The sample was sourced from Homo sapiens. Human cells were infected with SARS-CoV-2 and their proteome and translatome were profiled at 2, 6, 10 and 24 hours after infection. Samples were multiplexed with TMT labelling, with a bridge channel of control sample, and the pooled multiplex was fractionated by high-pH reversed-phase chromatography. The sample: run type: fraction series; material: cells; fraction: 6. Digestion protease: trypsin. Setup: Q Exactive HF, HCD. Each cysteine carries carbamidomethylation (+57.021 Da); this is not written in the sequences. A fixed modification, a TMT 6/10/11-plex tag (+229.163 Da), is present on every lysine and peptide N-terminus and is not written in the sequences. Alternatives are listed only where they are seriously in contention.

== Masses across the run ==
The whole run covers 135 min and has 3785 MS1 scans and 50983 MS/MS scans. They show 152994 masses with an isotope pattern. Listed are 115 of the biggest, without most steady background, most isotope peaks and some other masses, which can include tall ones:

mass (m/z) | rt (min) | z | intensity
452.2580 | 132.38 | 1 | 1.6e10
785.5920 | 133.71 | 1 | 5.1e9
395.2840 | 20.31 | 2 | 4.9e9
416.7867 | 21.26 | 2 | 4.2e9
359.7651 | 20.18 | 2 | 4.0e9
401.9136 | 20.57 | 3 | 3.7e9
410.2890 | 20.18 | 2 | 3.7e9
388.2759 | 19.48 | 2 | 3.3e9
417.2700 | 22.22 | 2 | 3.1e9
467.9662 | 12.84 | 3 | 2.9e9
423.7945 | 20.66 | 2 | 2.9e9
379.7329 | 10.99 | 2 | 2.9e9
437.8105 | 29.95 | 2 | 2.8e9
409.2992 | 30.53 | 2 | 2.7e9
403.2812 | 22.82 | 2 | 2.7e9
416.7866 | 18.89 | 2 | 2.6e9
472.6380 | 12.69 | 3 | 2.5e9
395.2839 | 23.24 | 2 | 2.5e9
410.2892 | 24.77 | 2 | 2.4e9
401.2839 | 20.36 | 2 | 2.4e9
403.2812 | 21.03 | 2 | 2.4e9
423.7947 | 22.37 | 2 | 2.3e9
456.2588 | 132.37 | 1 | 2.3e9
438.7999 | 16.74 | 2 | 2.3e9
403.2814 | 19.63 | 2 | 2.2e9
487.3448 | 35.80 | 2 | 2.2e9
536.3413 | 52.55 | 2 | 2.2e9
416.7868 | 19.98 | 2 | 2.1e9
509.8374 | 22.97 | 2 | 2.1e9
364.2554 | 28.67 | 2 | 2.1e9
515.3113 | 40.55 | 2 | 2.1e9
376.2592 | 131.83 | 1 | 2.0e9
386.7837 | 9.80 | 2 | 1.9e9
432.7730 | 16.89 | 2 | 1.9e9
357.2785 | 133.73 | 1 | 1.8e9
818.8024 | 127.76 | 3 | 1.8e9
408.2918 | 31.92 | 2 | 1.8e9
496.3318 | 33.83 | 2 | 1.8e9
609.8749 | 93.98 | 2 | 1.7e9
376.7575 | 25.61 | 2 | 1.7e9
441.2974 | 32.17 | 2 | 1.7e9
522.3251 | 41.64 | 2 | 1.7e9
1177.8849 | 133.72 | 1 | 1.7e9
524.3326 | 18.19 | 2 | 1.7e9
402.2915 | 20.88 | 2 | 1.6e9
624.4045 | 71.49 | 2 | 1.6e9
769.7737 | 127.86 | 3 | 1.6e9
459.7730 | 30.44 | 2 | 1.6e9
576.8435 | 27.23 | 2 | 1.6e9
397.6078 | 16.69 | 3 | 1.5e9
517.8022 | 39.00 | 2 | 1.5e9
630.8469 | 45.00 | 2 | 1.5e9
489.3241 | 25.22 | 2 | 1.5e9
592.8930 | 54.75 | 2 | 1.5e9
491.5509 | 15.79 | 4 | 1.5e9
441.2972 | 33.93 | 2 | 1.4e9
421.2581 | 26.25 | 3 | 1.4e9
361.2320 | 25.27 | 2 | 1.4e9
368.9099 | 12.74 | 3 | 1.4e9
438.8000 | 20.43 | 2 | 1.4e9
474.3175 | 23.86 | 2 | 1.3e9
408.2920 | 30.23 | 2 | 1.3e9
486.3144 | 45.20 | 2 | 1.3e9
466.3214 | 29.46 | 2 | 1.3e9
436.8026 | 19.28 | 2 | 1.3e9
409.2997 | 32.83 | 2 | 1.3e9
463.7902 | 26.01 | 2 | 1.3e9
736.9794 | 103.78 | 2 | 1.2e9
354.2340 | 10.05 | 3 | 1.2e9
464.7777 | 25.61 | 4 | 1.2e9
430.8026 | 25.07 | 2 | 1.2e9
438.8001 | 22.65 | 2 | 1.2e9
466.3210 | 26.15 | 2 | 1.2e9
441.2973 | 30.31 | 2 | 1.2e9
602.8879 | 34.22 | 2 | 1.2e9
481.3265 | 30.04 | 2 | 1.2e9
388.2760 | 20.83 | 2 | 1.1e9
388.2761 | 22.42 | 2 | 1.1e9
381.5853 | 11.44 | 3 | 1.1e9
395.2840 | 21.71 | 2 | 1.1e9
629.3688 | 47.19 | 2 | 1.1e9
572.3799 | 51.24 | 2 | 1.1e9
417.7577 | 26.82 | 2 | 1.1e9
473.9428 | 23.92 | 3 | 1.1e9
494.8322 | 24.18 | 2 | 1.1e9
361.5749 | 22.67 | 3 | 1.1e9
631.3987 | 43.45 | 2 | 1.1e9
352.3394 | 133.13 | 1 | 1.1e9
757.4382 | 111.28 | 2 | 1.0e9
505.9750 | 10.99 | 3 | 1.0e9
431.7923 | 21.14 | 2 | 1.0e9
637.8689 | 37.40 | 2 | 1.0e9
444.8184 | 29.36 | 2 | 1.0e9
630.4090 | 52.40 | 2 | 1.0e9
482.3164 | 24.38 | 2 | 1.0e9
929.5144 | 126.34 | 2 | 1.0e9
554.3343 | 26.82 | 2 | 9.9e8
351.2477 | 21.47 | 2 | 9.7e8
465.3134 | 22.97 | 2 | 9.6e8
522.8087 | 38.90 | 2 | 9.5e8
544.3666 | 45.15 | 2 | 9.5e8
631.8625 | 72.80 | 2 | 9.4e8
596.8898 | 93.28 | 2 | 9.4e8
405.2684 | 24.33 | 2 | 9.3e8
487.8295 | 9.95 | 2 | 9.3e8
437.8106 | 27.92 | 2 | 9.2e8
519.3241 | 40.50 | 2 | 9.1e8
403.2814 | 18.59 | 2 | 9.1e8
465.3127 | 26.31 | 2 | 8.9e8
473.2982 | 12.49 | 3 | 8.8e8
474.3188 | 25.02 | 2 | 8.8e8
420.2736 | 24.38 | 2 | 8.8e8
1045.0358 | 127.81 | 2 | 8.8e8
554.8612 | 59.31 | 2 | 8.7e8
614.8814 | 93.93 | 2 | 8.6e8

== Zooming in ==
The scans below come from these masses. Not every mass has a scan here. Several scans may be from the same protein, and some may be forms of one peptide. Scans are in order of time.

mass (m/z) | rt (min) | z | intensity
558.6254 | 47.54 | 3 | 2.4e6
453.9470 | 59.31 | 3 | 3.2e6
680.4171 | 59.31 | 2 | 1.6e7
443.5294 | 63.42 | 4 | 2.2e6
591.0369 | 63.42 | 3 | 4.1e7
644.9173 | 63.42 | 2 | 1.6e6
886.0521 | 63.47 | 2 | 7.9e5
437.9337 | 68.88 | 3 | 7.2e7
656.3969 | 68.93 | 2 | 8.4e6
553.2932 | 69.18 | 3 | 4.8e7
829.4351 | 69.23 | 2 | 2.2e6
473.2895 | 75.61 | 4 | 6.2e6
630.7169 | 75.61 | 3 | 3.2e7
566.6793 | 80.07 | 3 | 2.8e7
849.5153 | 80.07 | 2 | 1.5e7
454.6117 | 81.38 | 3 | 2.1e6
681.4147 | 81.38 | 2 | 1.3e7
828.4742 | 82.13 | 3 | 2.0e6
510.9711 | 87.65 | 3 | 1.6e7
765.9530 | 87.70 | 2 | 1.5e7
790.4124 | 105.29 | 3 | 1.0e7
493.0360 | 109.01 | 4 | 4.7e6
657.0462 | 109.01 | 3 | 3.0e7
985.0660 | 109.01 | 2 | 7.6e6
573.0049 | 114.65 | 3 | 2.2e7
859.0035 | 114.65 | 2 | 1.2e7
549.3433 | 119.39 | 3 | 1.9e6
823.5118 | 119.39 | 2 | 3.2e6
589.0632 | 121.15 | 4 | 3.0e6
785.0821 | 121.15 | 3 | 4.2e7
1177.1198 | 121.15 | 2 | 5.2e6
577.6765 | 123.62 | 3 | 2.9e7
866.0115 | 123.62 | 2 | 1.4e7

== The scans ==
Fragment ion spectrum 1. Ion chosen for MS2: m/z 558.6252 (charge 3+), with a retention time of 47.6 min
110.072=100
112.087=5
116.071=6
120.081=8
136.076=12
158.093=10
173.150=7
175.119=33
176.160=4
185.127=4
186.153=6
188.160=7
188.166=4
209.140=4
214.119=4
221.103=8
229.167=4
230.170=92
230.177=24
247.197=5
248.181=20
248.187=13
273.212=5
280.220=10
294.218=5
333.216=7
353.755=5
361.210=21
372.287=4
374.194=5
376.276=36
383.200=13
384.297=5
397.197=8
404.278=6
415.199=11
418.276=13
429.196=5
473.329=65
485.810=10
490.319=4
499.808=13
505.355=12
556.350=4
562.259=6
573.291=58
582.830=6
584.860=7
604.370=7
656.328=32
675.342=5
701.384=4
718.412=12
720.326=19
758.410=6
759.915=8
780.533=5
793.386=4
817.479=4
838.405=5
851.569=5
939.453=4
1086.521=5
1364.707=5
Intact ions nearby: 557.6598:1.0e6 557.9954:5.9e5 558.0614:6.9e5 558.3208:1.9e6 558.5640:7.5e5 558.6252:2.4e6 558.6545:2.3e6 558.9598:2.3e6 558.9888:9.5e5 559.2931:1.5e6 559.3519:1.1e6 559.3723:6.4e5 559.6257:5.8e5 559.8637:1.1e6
Match: MPDM(+15.99)HVNMPK (prob. 0.99)
What each peak is: 110.07: imm H, 230.17: whole tag, 333.22: a1, 361.21: b1, 376.28: y1, 429.20: b5++, 473.33: y2, 573.29: b3, 604.37: y3, 656.33: b4-CH4SO, 701.38: y4-NH3, 718.41: y4, 720.33: b4, 793.39: b5-CH4SO, 817.48: y5
Probably co-isolated: KFTYLGSQDR, charge 3, m/z 558.32; its peaks: 175.12: y1, 562.26: y5, 675.34: y6, 838.41: y7, 939.45: y8, 1086.52: y9

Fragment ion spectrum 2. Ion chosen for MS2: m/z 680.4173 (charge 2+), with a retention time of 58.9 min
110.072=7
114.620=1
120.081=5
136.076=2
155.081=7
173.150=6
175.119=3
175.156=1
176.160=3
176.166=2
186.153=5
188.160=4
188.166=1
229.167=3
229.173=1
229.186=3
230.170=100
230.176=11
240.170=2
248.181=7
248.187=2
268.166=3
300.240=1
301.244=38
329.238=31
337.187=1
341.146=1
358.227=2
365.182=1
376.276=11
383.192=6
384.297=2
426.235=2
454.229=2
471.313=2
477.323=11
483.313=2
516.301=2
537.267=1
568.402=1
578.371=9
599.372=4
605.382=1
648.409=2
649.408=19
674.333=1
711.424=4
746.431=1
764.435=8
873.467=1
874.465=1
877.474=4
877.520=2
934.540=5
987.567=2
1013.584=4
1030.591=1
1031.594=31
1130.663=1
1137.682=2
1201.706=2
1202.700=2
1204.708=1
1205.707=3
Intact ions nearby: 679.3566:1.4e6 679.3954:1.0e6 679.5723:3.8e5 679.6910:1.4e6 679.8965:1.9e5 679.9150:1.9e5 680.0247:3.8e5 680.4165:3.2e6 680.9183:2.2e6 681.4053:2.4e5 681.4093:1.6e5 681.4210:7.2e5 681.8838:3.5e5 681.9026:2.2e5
Match: VPGIDATTK (prob. 0.99)
What each peak is: 155.08: int PG, 230.17: whole tag, 268.17: int PGI, 301.24: a1, 329.24: b1, 376.28: y1, 383.19: int PGID, 454.23: int PGIDA, 477.32: y2, 483.31: b3, 516.30: y8++, 578.37: y3, 649.41: y4, 711.42: b5, 746.43: y5-H2O, 764.44: y5, 877.52: y6, 934.54: y7, 1013.58: y8-H2O, 1031.59: y8

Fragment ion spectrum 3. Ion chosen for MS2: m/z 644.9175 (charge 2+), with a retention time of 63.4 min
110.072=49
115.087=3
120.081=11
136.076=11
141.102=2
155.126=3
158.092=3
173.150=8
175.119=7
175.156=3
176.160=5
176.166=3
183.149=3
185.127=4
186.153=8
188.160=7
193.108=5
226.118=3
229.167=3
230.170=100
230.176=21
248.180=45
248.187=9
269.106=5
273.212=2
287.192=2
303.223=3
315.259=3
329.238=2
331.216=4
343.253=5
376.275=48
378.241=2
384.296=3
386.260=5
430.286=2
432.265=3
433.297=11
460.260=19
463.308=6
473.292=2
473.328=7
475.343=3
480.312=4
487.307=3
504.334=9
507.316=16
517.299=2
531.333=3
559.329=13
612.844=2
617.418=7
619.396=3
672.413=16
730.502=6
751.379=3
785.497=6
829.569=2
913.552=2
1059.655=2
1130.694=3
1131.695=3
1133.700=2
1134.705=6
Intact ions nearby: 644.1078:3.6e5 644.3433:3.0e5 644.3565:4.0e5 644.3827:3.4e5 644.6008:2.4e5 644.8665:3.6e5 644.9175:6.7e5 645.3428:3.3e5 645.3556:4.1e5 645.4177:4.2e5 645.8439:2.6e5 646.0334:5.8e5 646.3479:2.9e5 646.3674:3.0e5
Match: TEVLLQK (prob. 0.99)
What each peak is: 230.17: whole tag, 303.22: a1, 331.22: b1, 376.28: y1, 432.27: a2, 460.26: b2, 487.31: y2-NH3, 504.33: y2, 531.33: a3, 559.33: b3, 617.42: y3, 672.41: b4, 730.50: y4, 785.50: b5, 829.57: y5, 913.55: b6

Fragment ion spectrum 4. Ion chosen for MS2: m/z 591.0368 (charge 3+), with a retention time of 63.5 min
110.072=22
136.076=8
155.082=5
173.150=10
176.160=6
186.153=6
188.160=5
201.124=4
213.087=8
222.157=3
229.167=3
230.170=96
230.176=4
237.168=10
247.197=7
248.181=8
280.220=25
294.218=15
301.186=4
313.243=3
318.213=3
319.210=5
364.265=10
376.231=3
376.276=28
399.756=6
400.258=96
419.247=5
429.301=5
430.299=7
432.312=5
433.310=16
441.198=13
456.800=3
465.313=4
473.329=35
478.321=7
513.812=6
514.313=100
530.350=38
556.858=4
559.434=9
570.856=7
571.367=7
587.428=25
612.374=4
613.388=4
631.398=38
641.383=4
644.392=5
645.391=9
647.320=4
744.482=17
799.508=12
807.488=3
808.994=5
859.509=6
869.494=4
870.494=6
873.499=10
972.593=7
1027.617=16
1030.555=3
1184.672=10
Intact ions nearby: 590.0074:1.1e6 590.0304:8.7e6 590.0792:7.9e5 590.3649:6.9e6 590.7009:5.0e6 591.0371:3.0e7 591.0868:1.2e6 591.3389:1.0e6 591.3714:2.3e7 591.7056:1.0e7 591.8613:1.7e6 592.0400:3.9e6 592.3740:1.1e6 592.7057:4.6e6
Match: KPDIDITGPK (prob. 0.99)
What each peak is: 155.08: int GP, 213.09: int PD, 230.17: whole tag, 237.17: y2++, 294.22: b1++, 376.28: y1, 400.26: b3++, 441.20: int PDID, 456.80: b4++, 473.33: y2, 514.31: b5++, 530.35: y3, 559.43: a1, 570.86: b6++, 587.43: b1, 612.37: b7-H2O++, 613.39: y4-H2O, 631.40: y4, 641.38: b8-NH3++, 744.48: y5, 799.51: b3, 859.51: y6, 972.59: y7, 1027.62: b5, 1184.67: y9

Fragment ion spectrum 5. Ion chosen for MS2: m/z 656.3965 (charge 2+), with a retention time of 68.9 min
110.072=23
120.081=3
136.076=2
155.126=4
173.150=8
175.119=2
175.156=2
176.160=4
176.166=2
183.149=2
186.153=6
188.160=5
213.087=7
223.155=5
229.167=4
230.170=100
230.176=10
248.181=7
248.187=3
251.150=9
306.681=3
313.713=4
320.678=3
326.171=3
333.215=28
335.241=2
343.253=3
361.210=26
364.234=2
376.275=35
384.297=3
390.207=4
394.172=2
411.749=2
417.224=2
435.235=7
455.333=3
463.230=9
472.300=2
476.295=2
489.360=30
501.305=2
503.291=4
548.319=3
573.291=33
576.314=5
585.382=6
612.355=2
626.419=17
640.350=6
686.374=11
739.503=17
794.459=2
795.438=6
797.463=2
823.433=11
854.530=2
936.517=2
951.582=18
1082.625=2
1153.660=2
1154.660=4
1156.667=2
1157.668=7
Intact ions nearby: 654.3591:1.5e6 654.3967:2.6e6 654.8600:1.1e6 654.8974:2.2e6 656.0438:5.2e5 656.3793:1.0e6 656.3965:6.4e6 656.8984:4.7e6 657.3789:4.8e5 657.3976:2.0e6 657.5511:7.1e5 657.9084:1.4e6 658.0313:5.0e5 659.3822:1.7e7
Match: MPDLHLK (prob. 0.99)
What each peak is: 110.07: imm H, 213.09: int PD, 223.16: int LH-CO, 230.17: whole tag, 251.15: int LH, 326.17: int PDL, 333.22: a1, 361.21: b1, 364.23: int LHL, 376.28: y1, 463.23: int PDLH, 476.30: y6++, 489.36: y2, 573.29: b3, 576.31: int PDLHL, 626.42: y3, 686.37: b4, 739.50: y4, 795.44: a5, 823.43: b5, 854.53: y5, 936.52: b6, 951.58: y6

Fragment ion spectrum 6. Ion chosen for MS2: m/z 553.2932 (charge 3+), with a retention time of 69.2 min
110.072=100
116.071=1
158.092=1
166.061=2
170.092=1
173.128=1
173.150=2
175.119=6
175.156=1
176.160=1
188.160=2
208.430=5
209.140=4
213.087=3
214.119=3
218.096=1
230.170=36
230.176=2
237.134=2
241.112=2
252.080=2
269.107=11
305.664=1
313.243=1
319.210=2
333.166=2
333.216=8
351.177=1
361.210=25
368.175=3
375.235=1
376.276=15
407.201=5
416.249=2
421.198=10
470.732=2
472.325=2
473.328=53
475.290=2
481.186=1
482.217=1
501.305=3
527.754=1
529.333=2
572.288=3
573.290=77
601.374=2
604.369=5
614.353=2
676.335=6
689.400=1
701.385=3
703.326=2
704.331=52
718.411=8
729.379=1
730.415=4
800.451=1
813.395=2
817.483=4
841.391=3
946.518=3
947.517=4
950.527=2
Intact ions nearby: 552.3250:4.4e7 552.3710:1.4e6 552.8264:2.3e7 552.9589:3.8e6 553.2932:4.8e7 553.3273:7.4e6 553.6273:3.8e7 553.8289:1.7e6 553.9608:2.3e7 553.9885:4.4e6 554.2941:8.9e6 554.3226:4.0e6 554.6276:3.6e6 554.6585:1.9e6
Against scan 1, this peptide measures about 16.00 Da lighter. The peaks in common include that scan's b1, b3, y1, y2, y3, y4 and y5. Shifted by that mass, divided by the ion's charge: scan 1's b4 to 704.33, b5++ to 421.20.
Match: MPDMHVNMPK (prob. 0.99)
What each peak is: 110.07: imm H, 209.14: int HV-CO, 213.09: int PD, 214.12: int VN, 230.17: whole tag, 237.13: int HV, 241.11: int MH-CO, 269.11: int MH, 333.22: a1, 351.18: int HVN, 361.21: b1, 368.18: int MHV, 376.28: y1, 421.20: b5++, 470.73: b6++, 473.33: y2, 481.19: int PDMH, 482.22: int MHVN, 527.75: b7++, 573.29: b3, 604.37: y3, 676.34: a4, 701.39: y4-NH3, 704.33: b4, 718.41: y4, 800.45: y5-NH3, 813.40: a5, 817.48: y5, 841.39: b5

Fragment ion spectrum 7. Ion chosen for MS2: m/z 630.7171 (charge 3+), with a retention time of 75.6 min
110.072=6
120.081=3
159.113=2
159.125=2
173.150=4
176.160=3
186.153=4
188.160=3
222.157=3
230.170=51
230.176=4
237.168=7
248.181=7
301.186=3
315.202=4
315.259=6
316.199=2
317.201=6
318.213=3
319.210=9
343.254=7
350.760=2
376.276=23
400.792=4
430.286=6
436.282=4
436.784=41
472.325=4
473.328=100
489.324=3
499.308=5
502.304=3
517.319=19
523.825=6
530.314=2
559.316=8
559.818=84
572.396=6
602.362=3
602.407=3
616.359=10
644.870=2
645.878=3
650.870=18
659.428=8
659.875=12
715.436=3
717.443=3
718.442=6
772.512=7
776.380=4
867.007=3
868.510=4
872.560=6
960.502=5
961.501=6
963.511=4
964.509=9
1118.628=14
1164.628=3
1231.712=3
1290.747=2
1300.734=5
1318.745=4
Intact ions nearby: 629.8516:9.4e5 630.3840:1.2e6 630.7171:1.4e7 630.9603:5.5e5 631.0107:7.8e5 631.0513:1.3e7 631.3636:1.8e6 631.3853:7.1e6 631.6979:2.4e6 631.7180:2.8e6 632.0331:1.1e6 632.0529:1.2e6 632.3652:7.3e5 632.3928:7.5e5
Match: IKGDMDISVPK (prob. 0.99)
What each peak is: 230.17: whole tag, 237.17: y2++, 315.26: a1, 343.25: b1, 350.76: b2++, 376.28: y1, 436.78: b4++, 473.33: y2, 502.30: b5++, 530.31: int KGD, 559.82: b6++, 572.40: y3, 616.36: b7++, 650.87: b8-H2O++, 659.43: y4, 659.88: b8++, 772.51: y5, 872.56: b4, 1118.63: b6, 1231.71: b7, 1290.75: a8, 1300.73: b8-H2O, 1318.75: b8

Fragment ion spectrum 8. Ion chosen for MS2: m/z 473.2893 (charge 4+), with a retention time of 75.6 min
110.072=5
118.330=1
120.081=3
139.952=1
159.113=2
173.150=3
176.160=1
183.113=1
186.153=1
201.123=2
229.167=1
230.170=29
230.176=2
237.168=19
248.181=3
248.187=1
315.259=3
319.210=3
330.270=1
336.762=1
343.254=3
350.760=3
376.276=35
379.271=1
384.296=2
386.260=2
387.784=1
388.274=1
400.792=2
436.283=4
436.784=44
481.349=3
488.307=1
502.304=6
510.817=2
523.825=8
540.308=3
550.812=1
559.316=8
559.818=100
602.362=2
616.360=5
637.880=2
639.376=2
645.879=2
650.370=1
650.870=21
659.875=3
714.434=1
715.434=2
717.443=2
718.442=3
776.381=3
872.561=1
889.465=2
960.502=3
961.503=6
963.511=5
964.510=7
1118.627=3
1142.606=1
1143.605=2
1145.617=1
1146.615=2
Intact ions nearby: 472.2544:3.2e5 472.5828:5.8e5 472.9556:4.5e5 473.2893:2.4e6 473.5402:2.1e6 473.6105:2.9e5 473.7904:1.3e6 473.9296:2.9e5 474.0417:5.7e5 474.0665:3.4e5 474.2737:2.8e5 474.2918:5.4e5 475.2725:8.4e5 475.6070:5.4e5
Same neutral mass as scan 7, at another charge and at about the same time. Shared peaks include scan 7's b4++, b5++, b6, b6++, b7++, b8++, y1 and y2++.
Match: IKGDMDISVPK (prob. 0.99)
What each peak is: 183.11: int IS-H2O, 201.12: int IS, 230.17: whole tag, 237.17: y2++, 315.26: a1, 343.25: b1, 350.76: b2++, 376.28: y1, 379.27: b3++, 436.78: b4++, 502.30: b5++, 550.81: b6-H2O++, 559.82: b6++, 616.36: b7++, 650.87: b8-H2O++, 659.88: b8++, 872.56: b4, 1118.63: b6

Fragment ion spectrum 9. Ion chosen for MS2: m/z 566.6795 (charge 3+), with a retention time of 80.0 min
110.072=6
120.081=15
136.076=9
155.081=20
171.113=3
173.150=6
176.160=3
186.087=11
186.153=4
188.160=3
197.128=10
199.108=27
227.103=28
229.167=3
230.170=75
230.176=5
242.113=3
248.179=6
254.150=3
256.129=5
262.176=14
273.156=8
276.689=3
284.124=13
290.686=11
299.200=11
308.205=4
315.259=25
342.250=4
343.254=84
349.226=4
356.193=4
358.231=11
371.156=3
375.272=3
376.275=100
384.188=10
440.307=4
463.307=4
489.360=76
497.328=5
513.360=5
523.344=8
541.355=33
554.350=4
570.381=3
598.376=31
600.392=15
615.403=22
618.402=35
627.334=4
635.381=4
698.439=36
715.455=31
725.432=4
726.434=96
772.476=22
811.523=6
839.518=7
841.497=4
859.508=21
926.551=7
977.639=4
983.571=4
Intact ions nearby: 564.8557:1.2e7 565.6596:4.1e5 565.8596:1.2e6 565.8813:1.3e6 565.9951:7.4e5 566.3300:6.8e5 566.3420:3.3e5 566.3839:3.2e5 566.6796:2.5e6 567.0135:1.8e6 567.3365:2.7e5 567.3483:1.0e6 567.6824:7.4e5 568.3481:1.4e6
Match: LPTGQISGPEIK (prob. 0.99)
What each peak is: 155.08: int GP, 171.11: int PT-CO, 186.09: int GQ, 199.11: int PT, 227.10: int PE, 230.17: whole tag, 242.11: int SGP, 256.13: int PTG, 284.12: int GPE, 315.26: a1, 343.25: b1, 349.23: y4-H2O++, 358.23: y4++, 371.16: int SGPE, 376.28: y1, 384.19: int PTGQ, 440.31: b2, 489.36: y2, 513.36: a3, 523.34: b3-H2O, 541.36: b3, 570.38: a4, 598.38: b4, 600.39: y3-H2O, 618.40: y3, 698.44: a5, 715.46: y4, 726.43: b5, 772.48: y5, 811.52: a6, 839.52: b6, 841.50: y6-H2O, 859.51: y6, 926.55: b7, 983.57: b8

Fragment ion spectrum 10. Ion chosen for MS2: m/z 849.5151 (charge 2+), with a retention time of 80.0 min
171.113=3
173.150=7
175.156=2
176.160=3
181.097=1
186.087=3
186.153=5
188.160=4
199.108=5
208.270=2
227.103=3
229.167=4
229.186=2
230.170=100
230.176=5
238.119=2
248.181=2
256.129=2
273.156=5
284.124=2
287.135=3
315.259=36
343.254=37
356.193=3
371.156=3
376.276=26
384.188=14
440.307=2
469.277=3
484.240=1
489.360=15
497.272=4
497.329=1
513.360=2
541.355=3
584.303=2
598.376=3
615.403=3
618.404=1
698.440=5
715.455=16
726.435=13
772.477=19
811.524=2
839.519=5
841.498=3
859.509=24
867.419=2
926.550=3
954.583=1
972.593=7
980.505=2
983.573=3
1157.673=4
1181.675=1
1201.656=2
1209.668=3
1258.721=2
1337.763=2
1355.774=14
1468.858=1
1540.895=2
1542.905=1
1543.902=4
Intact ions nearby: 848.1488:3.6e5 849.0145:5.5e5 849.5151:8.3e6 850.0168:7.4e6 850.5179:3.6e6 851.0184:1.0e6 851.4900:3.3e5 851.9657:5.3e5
The same neutral mass as scan 9, in a different charge state and at about the same time. Shared peaks include scan 9's b7, b8, y1, y2, y3, y4, y5 and y6.
Match: LPTGQISGPEIK (prob. 0.99)
What each peak is: 171.11: int PT-CO, 181.10: int PT-H2O, 186.09: int GQ, 199.11: int PT, 227.10: int PE, 230.17: whole tag, 238.12: int PTG-H2O, 256.13: int PTG, 284.12: int GPE, 287.14: int TGQ, 315.26: a1, 343.25: b1, 371.16: int SGPE, 376.28: y1, 384.19: int PTGQ, 440.31: b2, 489.36: y2, 497.27: int PTGQI, 513.36: a3, 541.36: b3, 584.30: int PTGQIS, 598.38: b4, 618.40: y3, 698.44: a5, 715.46: y4, 726.44: b5, 772.48: y5, 811.52: a6, 839.52: b6, 841.50: y6-H2O, 859.51: y6, 926.55: b7, 954.58: y7-H2O, 972.59: y7, 983.57: b8, 1157.67: y9, 1181.68: a10, 1209.67: b10, 1258.72: y10, 1337.76: y11-H2O, 1355.77: y11

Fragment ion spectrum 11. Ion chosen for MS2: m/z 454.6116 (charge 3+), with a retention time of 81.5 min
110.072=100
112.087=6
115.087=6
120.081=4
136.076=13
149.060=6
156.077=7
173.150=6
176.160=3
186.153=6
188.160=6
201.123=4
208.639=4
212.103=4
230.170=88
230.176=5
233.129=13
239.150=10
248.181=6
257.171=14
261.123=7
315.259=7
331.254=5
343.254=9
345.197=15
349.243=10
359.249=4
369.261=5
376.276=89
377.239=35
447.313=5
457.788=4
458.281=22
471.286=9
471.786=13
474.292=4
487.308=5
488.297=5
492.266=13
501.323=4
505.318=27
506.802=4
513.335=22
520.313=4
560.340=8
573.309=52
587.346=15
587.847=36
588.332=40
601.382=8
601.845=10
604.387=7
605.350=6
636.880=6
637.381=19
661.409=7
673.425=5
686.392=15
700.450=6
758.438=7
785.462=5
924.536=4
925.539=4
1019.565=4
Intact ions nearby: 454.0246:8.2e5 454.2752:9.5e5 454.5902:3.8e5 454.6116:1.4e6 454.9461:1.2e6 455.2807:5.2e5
Match: FPNIGVEK (prob. 0.99)
What each peak is: 120.08: imm F, 230.17: whole tag, 349.24: a1, 359.25: y1-NH3, 376.28: y1, 377.24: b1, 474.29: b2, 487.31: y2-H2O, 488.30: y2-NH3, 505.32: y2, 560.34: a3, 588.33: b3, 604.39: y3, 661.41: y4, 758.44: b5

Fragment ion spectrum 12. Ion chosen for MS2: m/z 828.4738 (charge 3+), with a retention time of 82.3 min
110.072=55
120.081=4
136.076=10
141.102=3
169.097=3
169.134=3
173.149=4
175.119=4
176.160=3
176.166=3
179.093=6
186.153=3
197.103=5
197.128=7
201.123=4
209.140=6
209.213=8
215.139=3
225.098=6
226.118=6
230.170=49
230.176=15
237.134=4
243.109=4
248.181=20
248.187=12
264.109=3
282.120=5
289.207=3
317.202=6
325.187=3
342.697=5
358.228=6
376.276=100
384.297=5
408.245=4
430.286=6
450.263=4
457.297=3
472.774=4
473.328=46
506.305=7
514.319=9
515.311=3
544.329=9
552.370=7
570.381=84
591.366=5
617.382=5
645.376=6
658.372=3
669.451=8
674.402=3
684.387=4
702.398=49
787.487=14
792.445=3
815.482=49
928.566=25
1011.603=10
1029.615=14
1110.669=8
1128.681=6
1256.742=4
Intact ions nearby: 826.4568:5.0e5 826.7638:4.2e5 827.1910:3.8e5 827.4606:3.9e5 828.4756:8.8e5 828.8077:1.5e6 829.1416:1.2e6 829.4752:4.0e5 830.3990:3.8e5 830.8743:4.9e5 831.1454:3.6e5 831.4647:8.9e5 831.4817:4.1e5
Match: SLNTGIITVQNYGSHVPPK (prob. 0.99)
What each peak is: 110.07: imm H, 136.08: imm Y, 169.13: int VP-CO, 197.10: int SH-CO, 197.13: int VP, 201.12: int TV, 209.14: int HV-CO, 215.14: int IT, 225.10: int SH, 230.17: whole tag, 237.13: int HV, 243.11: int QN, 264.11: int GSH-H2O, 282.12: int GSH, 289.21: a1, 317.20: b1, 376.28: y1, 430.29: b2, 473.33: y2, 544.33: b3, 552.37: y3-H2O, 570.38: y3, 617.38: a4, 645.38: b4, 669.45: y4, 674.40: a5, 684.39: b5-H2O, 702.40: b5, 787.49: a6, 815.48: b6, 928.57: b7, 1011.60: b8-H2O, 1029.62: b8, 1110.67: b9-H2O, 1128.68: b9, 1256.74: b10

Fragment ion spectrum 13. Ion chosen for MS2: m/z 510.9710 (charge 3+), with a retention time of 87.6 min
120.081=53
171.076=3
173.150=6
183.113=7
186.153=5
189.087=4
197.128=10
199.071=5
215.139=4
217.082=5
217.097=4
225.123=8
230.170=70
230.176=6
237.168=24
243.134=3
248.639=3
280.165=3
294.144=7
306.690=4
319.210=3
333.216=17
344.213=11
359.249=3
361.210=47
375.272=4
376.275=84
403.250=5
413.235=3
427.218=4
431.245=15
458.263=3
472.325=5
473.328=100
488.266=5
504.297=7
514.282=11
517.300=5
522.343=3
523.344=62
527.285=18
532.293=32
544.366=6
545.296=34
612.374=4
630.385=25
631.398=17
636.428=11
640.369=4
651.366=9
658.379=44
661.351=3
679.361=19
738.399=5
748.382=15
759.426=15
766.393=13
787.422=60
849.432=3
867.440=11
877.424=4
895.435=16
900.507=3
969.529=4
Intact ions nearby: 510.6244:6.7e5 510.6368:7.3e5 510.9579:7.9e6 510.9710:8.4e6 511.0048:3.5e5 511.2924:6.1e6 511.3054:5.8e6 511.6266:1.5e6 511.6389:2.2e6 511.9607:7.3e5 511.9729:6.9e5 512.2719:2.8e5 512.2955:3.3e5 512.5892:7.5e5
Match: MPSLEISAPK (prob. 0.99)
What each peak is: 215.14: int LE-CO, 225.12: int LE-H2O, 230.17: whole tag, 237.17: y2++, 243.13: int LE, 333.22: a1, 359.25: y1-NH3, 361.21: b1, 376.28: y1, 427.22: int PSLE, 458.26: b2, 473.33: y2, 517.30: a3, 527.29: b3-H2O, 544.37: y3, 545.30: b3, 630.39: a4, 631.40: y4, 640.37: b4-H2O, 658.38: b4, 759.43: a5, 787.42: b5, 900.51: b6, 969.53: b7-H2O
Probably co-isolated: NSTFSEIFK, charge 3, m/z 510.96; its peaks: 431.25: b2, 523.34: y2, 532.29: b3, 636.43: y3, 679.36: b4, 766.39: b5, 895.44: b6

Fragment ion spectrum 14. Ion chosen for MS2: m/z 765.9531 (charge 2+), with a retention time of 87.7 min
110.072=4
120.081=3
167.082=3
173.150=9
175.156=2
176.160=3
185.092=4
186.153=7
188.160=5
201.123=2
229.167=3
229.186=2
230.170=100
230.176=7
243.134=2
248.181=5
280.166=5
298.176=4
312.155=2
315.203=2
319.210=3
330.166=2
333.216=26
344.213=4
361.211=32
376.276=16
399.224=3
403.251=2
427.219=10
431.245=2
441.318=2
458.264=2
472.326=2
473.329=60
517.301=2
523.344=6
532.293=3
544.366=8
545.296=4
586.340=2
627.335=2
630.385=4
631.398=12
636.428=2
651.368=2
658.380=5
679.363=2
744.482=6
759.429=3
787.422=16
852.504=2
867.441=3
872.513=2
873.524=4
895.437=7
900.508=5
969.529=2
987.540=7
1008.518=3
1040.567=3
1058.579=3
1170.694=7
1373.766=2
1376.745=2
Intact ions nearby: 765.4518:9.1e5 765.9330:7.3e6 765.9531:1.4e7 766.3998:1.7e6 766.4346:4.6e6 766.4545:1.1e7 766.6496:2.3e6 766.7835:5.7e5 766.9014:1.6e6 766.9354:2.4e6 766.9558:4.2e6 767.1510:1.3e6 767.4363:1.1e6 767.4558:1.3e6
The same neutral mass as scan 13, at another charge and at about the same time. Shared peaks include that scan's b3, b4, b5, b6, y1, y2, y3 and y4.
Match: MPSLEISAPK (prob. 0.99)
What each peak is: 167.08: int PS-H2O, 185.09: int PS, 201.12: int SL, 230.17: whole tag, 243.13: int LE, 280.17: int PSL-H2O, 298.18: int PSL, 312.16: int SLE-H2O, 330.17: int SLE, 333.22: a1, 361.21: b1, 376.28: y1, 427.22: int PSLE, 458.26: b2, 473.33: y2, 517.30: a3, 544.37: y3, 545.30: b3, 627.34: int PSLEIS, 630.39: a4, 631.40: y4, 658.38: b4, 744.48: y5, 759.43: a5, 787.42: b5, 872.51: a6, 873.52: y6, 900.51: b6, 969.53: b7-H2O, 987.54: b7, 1040.57: b8-H2O, 1058.58: b8, 1170.69: y9
Probably co-isolated: NSTFSEIFK, charge 2, m/z 765.93; its peaks: 431.25: b2, 523.34: y2, 532.29: b3, 636.43: y3, 679.36: b4, 852.50: y5, 895.44: b6, 1008.52: b7

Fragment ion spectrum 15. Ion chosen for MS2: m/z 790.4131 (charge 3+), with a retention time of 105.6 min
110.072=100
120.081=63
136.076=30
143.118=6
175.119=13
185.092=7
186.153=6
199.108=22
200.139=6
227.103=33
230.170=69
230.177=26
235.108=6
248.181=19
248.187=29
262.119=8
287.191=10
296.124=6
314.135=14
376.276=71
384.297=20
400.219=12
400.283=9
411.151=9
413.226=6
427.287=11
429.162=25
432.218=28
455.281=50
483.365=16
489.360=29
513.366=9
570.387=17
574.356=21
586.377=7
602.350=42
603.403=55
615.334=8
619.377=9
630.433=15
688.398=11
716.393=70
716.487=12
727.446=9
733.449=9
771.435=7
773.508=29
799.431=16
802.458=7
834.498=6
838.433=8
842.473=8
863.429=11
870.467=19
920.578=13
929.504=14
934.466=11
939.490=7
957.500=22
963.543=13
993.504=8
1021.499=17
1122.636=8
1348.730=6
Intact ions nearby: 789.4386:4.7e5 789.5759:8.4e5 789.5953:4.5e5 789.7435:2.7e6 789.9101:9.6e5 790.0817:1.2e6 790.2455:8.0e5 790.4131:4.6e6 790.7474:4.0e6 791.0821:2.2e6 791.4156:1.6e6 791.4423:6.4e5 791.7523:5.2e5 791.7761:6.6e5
Match: GPAFNM(+15.99)ASPESDFGINLK (prob. 0.99)
What each peak is: 120.08: imm F, 185.09: int SP, 199.11: int PE-CO, 227.10: int PE, 230.17: whole tag, 262.12: int FN, 287.19: b1, 296.12: int SPE-H2O, 314.14: int SPE, 376.28: y1, 427.29: a3, 429.16: int PESD, 455.28: b3, 489.36: y2, 574.36: a4, 586.38: y3-NH3, 602.35: b4, 603.40: y3, 688.40: a5, 716.39: b5, 716.49: y4, 773.51: y5, 799.43: b6-CH4SO, 863.43: b6, 870.47: b7-CH4SO, 920.58: y6, 934.47: b7, 957.50: b8-CH4SO, 993.50: y16++, 1021.50: b8, 1122.64: y8, 1348.73: y10

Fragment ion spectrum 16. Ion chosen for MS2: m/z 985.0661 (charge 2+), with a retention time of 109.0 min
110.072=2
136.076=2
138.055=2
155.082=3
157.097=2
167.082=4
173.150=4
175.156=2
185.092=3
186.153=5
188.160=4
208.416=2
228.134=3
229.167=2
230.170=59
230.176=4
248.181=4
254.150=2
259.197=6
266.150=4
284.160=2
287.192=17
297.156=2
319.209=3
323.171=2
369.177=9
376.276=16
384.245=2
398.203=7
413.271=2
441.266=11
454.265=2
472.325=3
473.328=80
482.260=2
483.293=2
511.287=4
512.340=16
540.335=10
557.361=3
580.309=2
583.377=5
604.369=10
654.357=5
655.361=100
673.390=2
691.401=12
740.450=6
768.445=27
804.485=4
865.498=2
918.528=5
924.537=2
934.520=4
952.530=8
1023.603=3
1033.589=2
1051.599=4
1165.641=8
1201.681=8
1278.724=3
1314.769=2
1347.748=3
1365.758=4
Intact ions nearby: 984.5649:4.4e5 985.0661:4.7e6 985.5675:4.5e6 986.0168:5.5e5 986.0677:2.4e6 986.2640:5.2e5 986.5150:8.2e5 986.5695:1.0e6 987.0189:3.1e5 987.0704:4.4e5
Match: GPGVDLPSVNLSMPK (prob. 0.99)
What each peak is: 155.08: int PG, 157.10: int GV, 167.08: int PS-H2O, 185.09: int PS, 228.13: int NL, 230.17: whole tag, 254.15: int PGV, 259.20: a1, 266.15: int PSV-H2O, 284.16: int PSV, 287.19: b1, 369.18: int PGVD, 376.28: y1, 384.25: b2, 398.20: int PSVN, 413.27: a3, 441.27: b3, 473.33: y2, 482.26: int PGVDL, 511.29: int PSVNL, 512.34: a4, 540.34: b4, 604.37: y3, 655.36: b5, 673.39: y4-H2O, 691.40: y4, 740.45: a6, 768.45: b6, 804.49: y5, 865.50: b7, 918.53: y6, 924.54: a8, 934.52: b8-H2O, 952.53: b8, 1023.60: a9, 1033.59: b9-H2O, 1051.60: b9, 1165.64: b10, 1201.68: y9, 1278.72: b11, 1314.77: y10, 1347.75: b12-H2O, 1365.76: b12

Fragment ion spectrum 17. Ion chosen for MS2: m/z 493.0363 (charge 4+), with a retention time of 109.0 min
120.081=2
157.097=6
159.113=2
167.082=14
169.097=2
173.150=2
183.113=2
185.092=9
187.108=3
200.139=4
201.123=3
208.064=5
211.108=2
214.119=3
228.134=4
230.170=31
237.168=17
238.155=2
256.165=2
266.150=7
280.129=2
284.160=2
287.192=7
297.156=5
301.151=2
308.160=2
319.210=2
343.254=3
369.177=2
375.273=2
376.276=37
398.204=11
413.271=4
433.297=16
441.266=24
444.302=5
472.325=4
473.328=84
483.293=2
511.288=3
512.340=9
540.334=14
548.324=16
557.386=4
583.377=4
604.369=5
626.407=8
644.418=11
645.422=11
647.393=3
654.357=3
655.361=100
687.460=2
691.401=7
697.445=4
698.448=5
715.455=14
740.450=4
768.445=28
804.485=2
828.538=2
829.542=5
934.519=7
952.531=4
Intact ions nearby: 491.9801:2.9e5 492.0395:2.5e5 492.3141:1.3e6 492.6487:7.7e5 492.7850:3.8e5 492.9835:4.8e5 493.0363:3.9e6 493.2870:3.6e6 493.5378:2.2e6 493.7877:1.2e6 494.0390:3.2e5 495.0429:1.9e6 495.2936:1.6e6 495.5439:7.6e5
Same neutral mass as scan 16, in a different charge state and at about the same time. Shared peaks include scan 16's b5, b6, b8, y1, y2, y3, y4 and y5.
Match: GPGVDLPSVNLSMPK (prob. 0.99)
What each peak is: 157.10: int GV, 159.11: int SV-CO, 167.08: int PS-H2O, 169.10: int SV-H2O, 183.11: int LS-H2O, 185.09: int PS, 187.11: int SV, 200.14: int NL-CO, 201.12: int LS, 214.12: int VN, 228.13: int NL, 230.17: whole tag, 237.17: y2++, 266.15: int PSV-H2O, 284.16: int PSV, 287.19: b1, 301.15: int SVN, 369.18: int PGVD, 376.28: y1, 398.20: int PSVN, 413.27: a3, 441.27: b3, 473.33: y2, 511.29: int PSVNL, 512.34: a4, 540.33: b4, 604.37: y3, 655.36: b5, 691.40: y4, 740.45: a6, 768.45: b6, 804.49: y5, 934.52: b8-H2O, 952.53: b8
Probably co-isolated: LTLSALVDGK, charge 3, m/z 492.31; its peaks: 433.30: y2, 444.30: b2, 548.32: y3, 557.39: b3, 644.42: b4, 647.39: y4, 715.46: b5, 828.54: b6

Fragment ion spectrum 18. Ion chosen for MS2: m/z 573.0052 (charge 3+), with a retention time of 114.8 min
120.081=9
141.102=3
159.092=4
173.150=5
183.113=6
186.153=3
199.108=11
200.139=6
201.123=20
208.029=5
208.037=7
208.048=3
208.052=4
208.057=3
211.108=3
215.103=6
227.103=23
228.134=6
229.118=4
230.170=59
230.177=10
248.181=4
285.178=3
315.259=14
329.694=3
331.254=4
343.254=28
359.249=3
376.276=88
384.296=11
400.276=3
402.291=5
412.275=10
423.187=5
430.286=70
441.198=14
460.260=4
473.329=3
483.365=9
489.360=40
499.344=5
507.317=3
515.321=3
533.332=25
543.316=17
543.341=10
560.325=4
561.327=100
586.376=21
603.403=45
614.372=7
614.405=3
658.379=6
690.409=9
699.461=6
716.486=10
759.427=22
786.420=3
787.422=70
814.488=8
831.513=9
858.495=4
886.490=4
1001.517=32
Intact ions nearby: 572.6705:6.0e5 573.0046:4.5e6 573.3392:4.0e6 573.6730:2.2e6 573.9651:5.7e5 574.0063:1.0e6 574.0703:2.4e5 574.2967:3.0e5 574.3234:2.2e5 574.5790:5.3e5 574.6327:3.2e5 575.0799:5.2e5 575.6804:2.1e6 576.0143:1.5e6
Match: ISMPEVDLNLK (prob. 0.99)
What each peak is: 199.11: int PE-CO, 200.14: int LN-CO, 201.12: int EV-CO, 211.11: int EV-H2O, 215.10: int VD, 227.10: int PE, 228.13: int LN, 229.12: int EV, 230.17: whole tag, 315.26: a1, 343.25: b1, 359.25: y1-NH3, 376.28: y1, 402.29: a2, 412.28: b2-H2O, 430.29: b2, 441.20: int PEVD, 489.36: y2, 533.33: a3, 543.32: b3-H2O, 561.33: b3, 586.38: y3-NH3, 603.40: y3, 658.38: b4, 699.46: y4-NH3, 716.49: y4, 759.43: a5, 787.42: b5, 814.49: y5-NH3, 831.51: y5, 858.50: a6, 886.49: b6, 1001.52: b7

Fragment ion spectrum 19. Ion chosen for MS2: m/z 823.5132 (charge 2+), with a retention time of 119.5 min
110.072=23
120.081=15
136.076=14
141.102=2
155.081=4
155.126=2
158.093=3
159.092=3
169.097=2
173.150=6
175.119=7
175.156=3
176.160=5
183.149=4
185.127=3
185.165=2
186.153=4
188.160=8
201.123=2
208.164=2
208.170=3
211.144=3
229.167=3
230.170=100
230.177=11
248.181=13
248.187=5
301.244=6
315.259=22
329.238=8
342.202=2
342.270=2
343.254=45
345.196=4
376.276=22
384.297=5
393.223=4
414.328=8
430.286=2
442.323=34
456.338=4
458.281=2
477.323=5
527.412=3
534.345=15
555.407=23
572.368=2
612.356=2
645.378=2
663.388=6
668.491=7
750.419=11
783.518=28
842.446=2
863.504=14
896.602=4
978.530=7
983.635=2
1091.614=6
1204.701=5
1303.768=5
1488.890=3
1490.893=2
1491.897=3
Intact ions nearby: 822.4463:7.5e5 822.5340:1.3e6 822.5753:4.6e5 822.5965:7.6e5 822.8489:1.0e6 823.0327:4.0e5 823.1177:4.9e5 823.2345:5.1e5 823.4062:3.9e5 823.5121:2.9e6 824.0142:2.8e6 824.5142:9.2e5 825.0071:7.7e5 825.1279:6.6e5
Match: LVLLDLSEGTK (prob. 0.99)
What each peak is: 201.12: int LS, 230.17: whole tag, 315.26: a1, 342.20: int LLD, 343.25: b1, 376.28: y1, 414.33: a2, 442.32: b2, 477.32: y2, 527.41: a3, 534.35: y3, 555.41: b3, 645.38: y4-H2O, 663.39: y4, 668.49: b4, 750.42: y5, 783.52: b5, 863.50: y6, 896.60: b6, 978.53: y7, 983.64: b7, 1091.61: y8, 1204.70: y9, 1303.77: y10

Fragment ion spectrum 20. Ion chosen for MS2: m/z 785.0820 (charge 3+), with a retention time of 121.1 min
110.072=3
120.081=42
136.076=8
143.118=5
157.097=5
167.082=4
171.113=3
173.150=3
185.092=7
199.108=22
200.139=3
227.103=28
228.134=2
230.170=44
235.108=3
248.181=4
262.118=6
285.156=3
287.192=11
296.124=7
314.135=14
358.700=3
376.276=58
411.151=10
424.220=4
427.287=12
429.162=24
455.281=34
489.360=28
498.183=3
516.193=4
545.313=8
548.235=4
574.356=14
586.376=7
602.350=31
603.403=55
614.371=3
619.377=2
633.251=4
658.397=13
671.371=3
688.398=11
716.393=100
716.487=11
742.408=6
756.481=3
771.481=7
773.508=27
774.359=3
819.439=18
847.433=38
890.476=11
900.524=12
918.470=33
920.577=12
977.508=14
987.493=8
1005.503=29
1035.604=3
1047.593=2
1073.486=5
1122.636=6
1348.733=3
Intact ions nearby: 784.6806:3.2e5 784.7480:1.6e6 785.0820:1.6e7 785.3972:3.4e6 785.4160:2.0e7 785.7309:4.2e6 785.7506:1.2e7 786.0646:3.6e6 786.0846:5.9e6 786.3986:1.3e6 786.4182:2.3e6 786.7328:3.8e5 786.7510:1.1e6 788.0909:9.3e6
Against scan 15, this peptide measures about 15.99 Da lighter. Shared peaks include that scan's y1, y2, y3, y4, y5, y6, y8 and y10. Moved by the same mass: scan 15's b6 to 847.43, b7 to 918.47, b8 to 1005.50.
Match: GPAFNMASPESDFGINLK (prob. 0.99)
What each peak is: 120.08: imm F, 143.12: int GI-CO, 157.10: int SP-CO, 167.08: int SP-H2O, 171.11: int GI, 185.09: int SP, 199.11: int PE-CO, 200.14: int IN-CO, 227.10: int PE, 228.13: int IN, 230.17: whole tag, 262.12: int FN, 285.16: int GIN, 287.19: b1, 296.12: int SPE-H2O, 314.14: int SPE, 376.28: y1, 427.29: a3, 429.16: int PESD, 455.28: b3, 489.36: y2, 574.36: a4, 586.38: y3-NH3, 602.35: b4, 603.40: y3, 633.25: int PESDFG, 688.40: a5, 716.39: b5, 716.49: y4, 756.48: y5-NH3, 773.51: y5, 819.44: a6, 847.43: b6, 890.48: a7, 918.47: b7, 920.58: y6, 977.51: a8, 987.49: b8-H2O, 1005.50: b8, 1035.60: y7, 1122.64: y8, 1348.73: y10

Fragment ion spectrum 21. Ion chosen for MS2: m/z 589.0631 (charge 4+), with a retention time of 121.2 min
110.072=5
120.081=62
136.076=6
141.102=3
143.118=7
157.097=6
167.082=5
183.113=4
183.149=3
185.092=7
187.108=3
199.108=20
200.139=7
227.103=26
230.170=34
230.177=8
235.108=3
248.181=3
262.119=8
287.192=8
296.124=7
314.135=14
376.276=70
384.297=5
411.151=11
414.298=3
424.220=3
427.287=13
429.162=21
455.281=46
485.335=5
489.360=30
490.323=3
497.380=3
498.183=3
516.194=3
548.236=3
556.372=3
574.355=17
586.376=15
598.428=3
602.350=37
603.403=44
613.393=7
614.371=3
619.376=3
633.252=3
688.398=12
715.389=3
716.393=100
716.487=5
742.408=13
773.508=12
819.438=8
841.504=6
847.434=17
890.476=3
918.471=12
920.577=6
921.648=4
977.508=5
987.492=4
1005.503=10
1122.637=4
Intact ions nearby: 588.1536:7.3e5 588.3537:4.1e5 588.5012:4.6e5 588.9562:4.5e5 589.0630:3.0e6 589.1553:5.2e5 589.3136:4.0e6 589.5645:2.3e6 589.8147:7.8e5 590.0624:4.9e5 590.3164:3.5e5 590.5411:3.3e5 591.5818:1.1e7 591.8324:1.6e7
The same neutral mass as scan 20, at another charge and at about the same time. Shared peaks include scan 20's b8, y1, y2, y3, y4, y5, y6 and y8.
Match: GPAFNMASPESDFGINLK (prob. 0.99)
What each peak is: 120.08: imm F, 157.10: int SP-CO, 167.08: int SP-H2O, 185.09: int SP, 199.11: int PE-CO, 227.10: int PE, 230.17: whole tag, 262.12: int FN, 287.19: b1, 296.12: int SPE-H2O, 314.14: int SPE, 376.28: y1, 427.29: a3, 429.16: int PESD, 455.28: b3, 489.36: y2, 574.36: a4, 586.38: y3-NH3, 602.35: b4, 603.40: y3, 633.25: int PESDFG, 688.40: a5, 716.39: b5, 716.49: y4, 773.51: y5, 819.44: a6, 847.43: b6, 890.48: a7, 918.47: b7, 920.58: y6, 977.51: a8, 987.49: b8-H2O, 1005.50: b8, 1122.64: y8

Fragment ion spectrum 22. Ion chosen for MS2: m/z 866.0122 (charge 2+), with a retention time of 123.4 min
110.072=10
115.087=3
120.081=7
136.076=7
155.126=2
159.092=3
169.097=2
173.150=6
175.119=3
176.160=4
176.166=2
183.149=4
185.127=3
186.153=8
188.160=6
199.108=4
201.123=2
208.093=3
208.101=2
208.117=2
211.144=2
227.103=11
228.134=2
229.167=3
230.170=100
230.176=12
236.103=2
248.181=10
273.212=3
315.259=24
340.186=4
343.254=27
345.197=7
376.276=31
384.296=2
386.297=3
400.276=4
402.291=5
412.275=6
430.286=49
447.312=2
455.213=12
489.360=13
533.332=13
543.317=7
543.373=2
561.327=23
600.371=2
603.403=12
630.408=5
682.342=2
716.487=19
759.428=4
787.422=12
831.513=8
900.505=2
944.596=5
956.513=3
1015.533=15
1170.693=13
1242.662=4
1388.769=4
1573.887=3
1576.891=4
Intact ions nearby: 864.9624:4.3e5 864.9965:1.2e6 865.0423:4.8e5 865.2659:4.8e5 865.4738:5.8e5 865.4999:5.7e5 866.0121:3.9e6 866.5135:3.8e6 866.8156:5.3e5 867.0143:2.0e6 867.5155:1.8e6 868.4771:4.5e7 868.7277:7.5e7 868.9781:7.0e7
Match: ISMPEIDLNLK (prob. 0.99)
What each peak is: 199.11: int PE-CO, 227.10: int PE, 228.13: int LN, 230.17: whole tag, 315.26: a1, 340.19: int PEI, 343.25: b1, 376.28: y1, 402.29: a2, 412.28: b2-H2O, 430.29: b2, 455.21: int PEID, 489.36: y2, 533.33: a3, 543.32: b3-H2O, 561.33: b3, 603.40: y3, 682.34: int PEIDLN, 716.49: y4, 759.43: a5, 787.42: b5, 831.51: y5, 900.51: b6, 944.60: y6, 1015.53: b7, 1170.69: y8, 1242.66: b9, 1388.77: y10

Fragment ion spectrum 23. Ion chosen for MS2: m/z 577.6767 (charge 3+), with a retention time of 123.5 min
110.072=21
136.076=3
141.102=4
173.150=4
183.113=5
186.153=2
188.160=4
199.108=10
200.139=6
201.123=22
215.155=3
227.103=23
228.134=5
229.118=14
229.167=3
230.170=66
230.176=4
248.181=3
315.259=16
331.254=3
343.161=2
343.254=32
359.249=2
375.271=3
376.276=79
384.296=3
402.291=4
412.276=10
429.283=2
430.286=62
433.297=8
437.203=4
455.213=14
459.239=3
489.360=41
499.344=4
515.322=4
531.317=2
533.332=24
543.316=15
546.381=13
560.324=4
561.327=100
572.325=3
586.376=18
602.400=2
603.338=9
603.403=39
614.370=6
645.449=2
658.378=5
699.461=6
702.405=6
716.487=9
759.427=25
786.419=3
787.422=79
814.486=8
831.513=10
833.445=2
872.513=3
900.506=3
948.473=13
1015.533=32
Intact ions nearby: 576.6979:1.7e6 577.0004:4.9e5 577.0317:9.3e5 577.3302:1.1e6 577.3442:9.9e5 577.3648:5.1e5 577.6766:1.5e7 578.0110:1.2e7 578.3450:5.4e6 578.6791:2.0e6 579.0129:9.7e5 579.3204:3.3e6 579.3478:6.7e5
The same neutral mass as scan 22, at another charge and at about the same time. Shared peaks include scan 22's b5, b6, b7, y1, y2, y3, y4 and y5.
Match: ISMPEIDLNLK (prob. 0.99)
What each peak is: 199.11: int PE-CO, 200.14: int LN-CO, 201.12: int ID-CO, 227.10: int PE, 228.13: int LN, 229.12: int ID, 230.17: whole tag, 315.26: a1, 343.16: int DLN, 343.25: b1, 359.25: y1-NH3, 376.28: y1, 402.29: a2, 412.28: b2-H2O, 430.29: b2, 455.21: int PEID, 489.36: y2, 533.33: a3, 543.32: b3-H2O, 561.33: b3, 586.38: y3-NH3, 603.40: y3, 658.38: b4, 699.46: y4-NH3, 716.49: y4, 759.43: a5, 787.42: b5, 814.49: y5-NH3, 831.51: y5, 872.51: a6, 900.51: b6, 1015.53: b7

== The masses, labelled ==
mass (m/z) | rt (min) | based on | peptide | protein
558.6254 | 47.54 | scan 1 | MPDM(+15.99)HVNMPK | AHNAK
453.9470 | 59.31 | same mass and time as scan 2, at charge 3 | VPGIDATTK | AHNAK
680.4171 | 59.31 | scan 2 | VPGIDATTK | AHNAK
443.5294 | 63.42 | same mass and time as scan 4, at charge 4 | KPDIDITGPK | AHNAK
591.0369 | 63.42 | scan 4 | KPDIDITGPK | AHNAK
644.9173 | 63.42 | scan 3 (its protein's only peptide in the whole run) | TEVLLQK | GOLGA1 (rests on one peptide)
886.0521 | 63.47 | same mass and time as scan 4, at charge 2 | KPDIDITGPK | AHNAK
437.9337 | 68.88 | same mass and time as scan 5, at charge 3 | MPDLHLK | AHNAK
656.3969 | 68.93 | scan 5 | MPDLHLK | AHNAK
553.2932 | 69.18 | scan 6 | MPDMHVNMPK | AHNAK
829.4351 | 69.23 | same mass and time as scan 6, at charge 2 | MPDMHVNMPK | AHNAK
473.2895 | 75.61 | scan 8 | IKGDMDISVPK | AHNAK
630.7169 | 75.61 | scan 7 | IKGDMDISVPK | AHNAK
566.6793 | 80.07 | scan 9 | LPTGQISGPEIK | AHNAK
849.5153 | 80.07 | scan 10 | LPTGQISGPEIK | AHNAK
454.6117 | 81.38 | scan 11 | FPNIGVEK | ADAM10
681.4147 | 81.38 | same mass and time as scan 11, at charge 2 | FPNIGVEK | ADAM10
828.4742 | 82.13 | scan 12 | SLNTGIITVQNYGSHVPPK | ADAM10
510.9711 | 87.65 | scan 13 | MPSLEISAPK | AHNAK
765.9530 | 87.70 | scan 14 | MPSLEISAPK | AHNAK
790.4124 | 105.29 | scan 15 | GPAFNM(+15.99)ASPESDFGINLK | AHNAK
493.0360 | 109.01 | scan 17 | GPGVDLPSVNLSMPK | AHNAK
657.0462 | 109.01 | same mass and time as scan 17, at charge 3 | GPGVDLPSVNLSMPK | AHNAK
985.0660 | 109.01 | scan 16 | GPGVDLPSVNLSMPK | AHNAK
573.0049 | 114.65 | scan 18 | ISMPEVDLNLK | AHNAK
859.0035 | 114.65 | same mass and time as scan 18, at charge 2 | ISMPEVDLNLK | AHNAK
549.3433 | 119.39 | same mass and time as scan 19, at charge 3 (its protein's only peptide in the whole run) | LVLLDLSEGTK | UEVLD (rests on one peptide)
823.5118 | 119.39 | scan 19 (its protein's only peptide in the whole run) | LVLLDLSEGTK | UEVLD (rests on one peptide)
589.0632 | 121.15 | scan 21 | GPAFNMASPESDFGINLK | AHNAK
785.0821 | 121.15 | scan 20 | GPAFNMASPESDFGINLK | AHNAK
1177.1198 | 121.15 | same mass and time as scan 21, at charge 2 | GPAFNMASPESDFGINLK | AHNAK
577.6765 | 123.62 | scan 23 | ISMPEIDLNLK | AHNAK
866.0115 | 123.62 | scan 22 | ISMPEIDLNLK | AHNAK

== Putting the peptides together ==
- Scans 1, 2, 4, 5, 6, 7, 8, 9, 10, 13, 14, 15, 16, 17, 18, 20, 21, 22 and 23: 11 peptides of Neuroblast differentiation-associated protein AHNAK (AHNAK, Q09666). These scans cover residues 3283-3303, 3375-3384, 4119-4125, 4129-4139, 4533-4543, 4906-4915, 5282-5296, 5347-5355, 5513-5524 and 5545-5562 of its 5890 residues.
- Scans 11 and 12: 2 peptides of Disintegrin and metalloproteinase domain-containing protein 10 (ADAM10, O14672). These scans cover residues 292-299 and 357-375 of its 748 residues.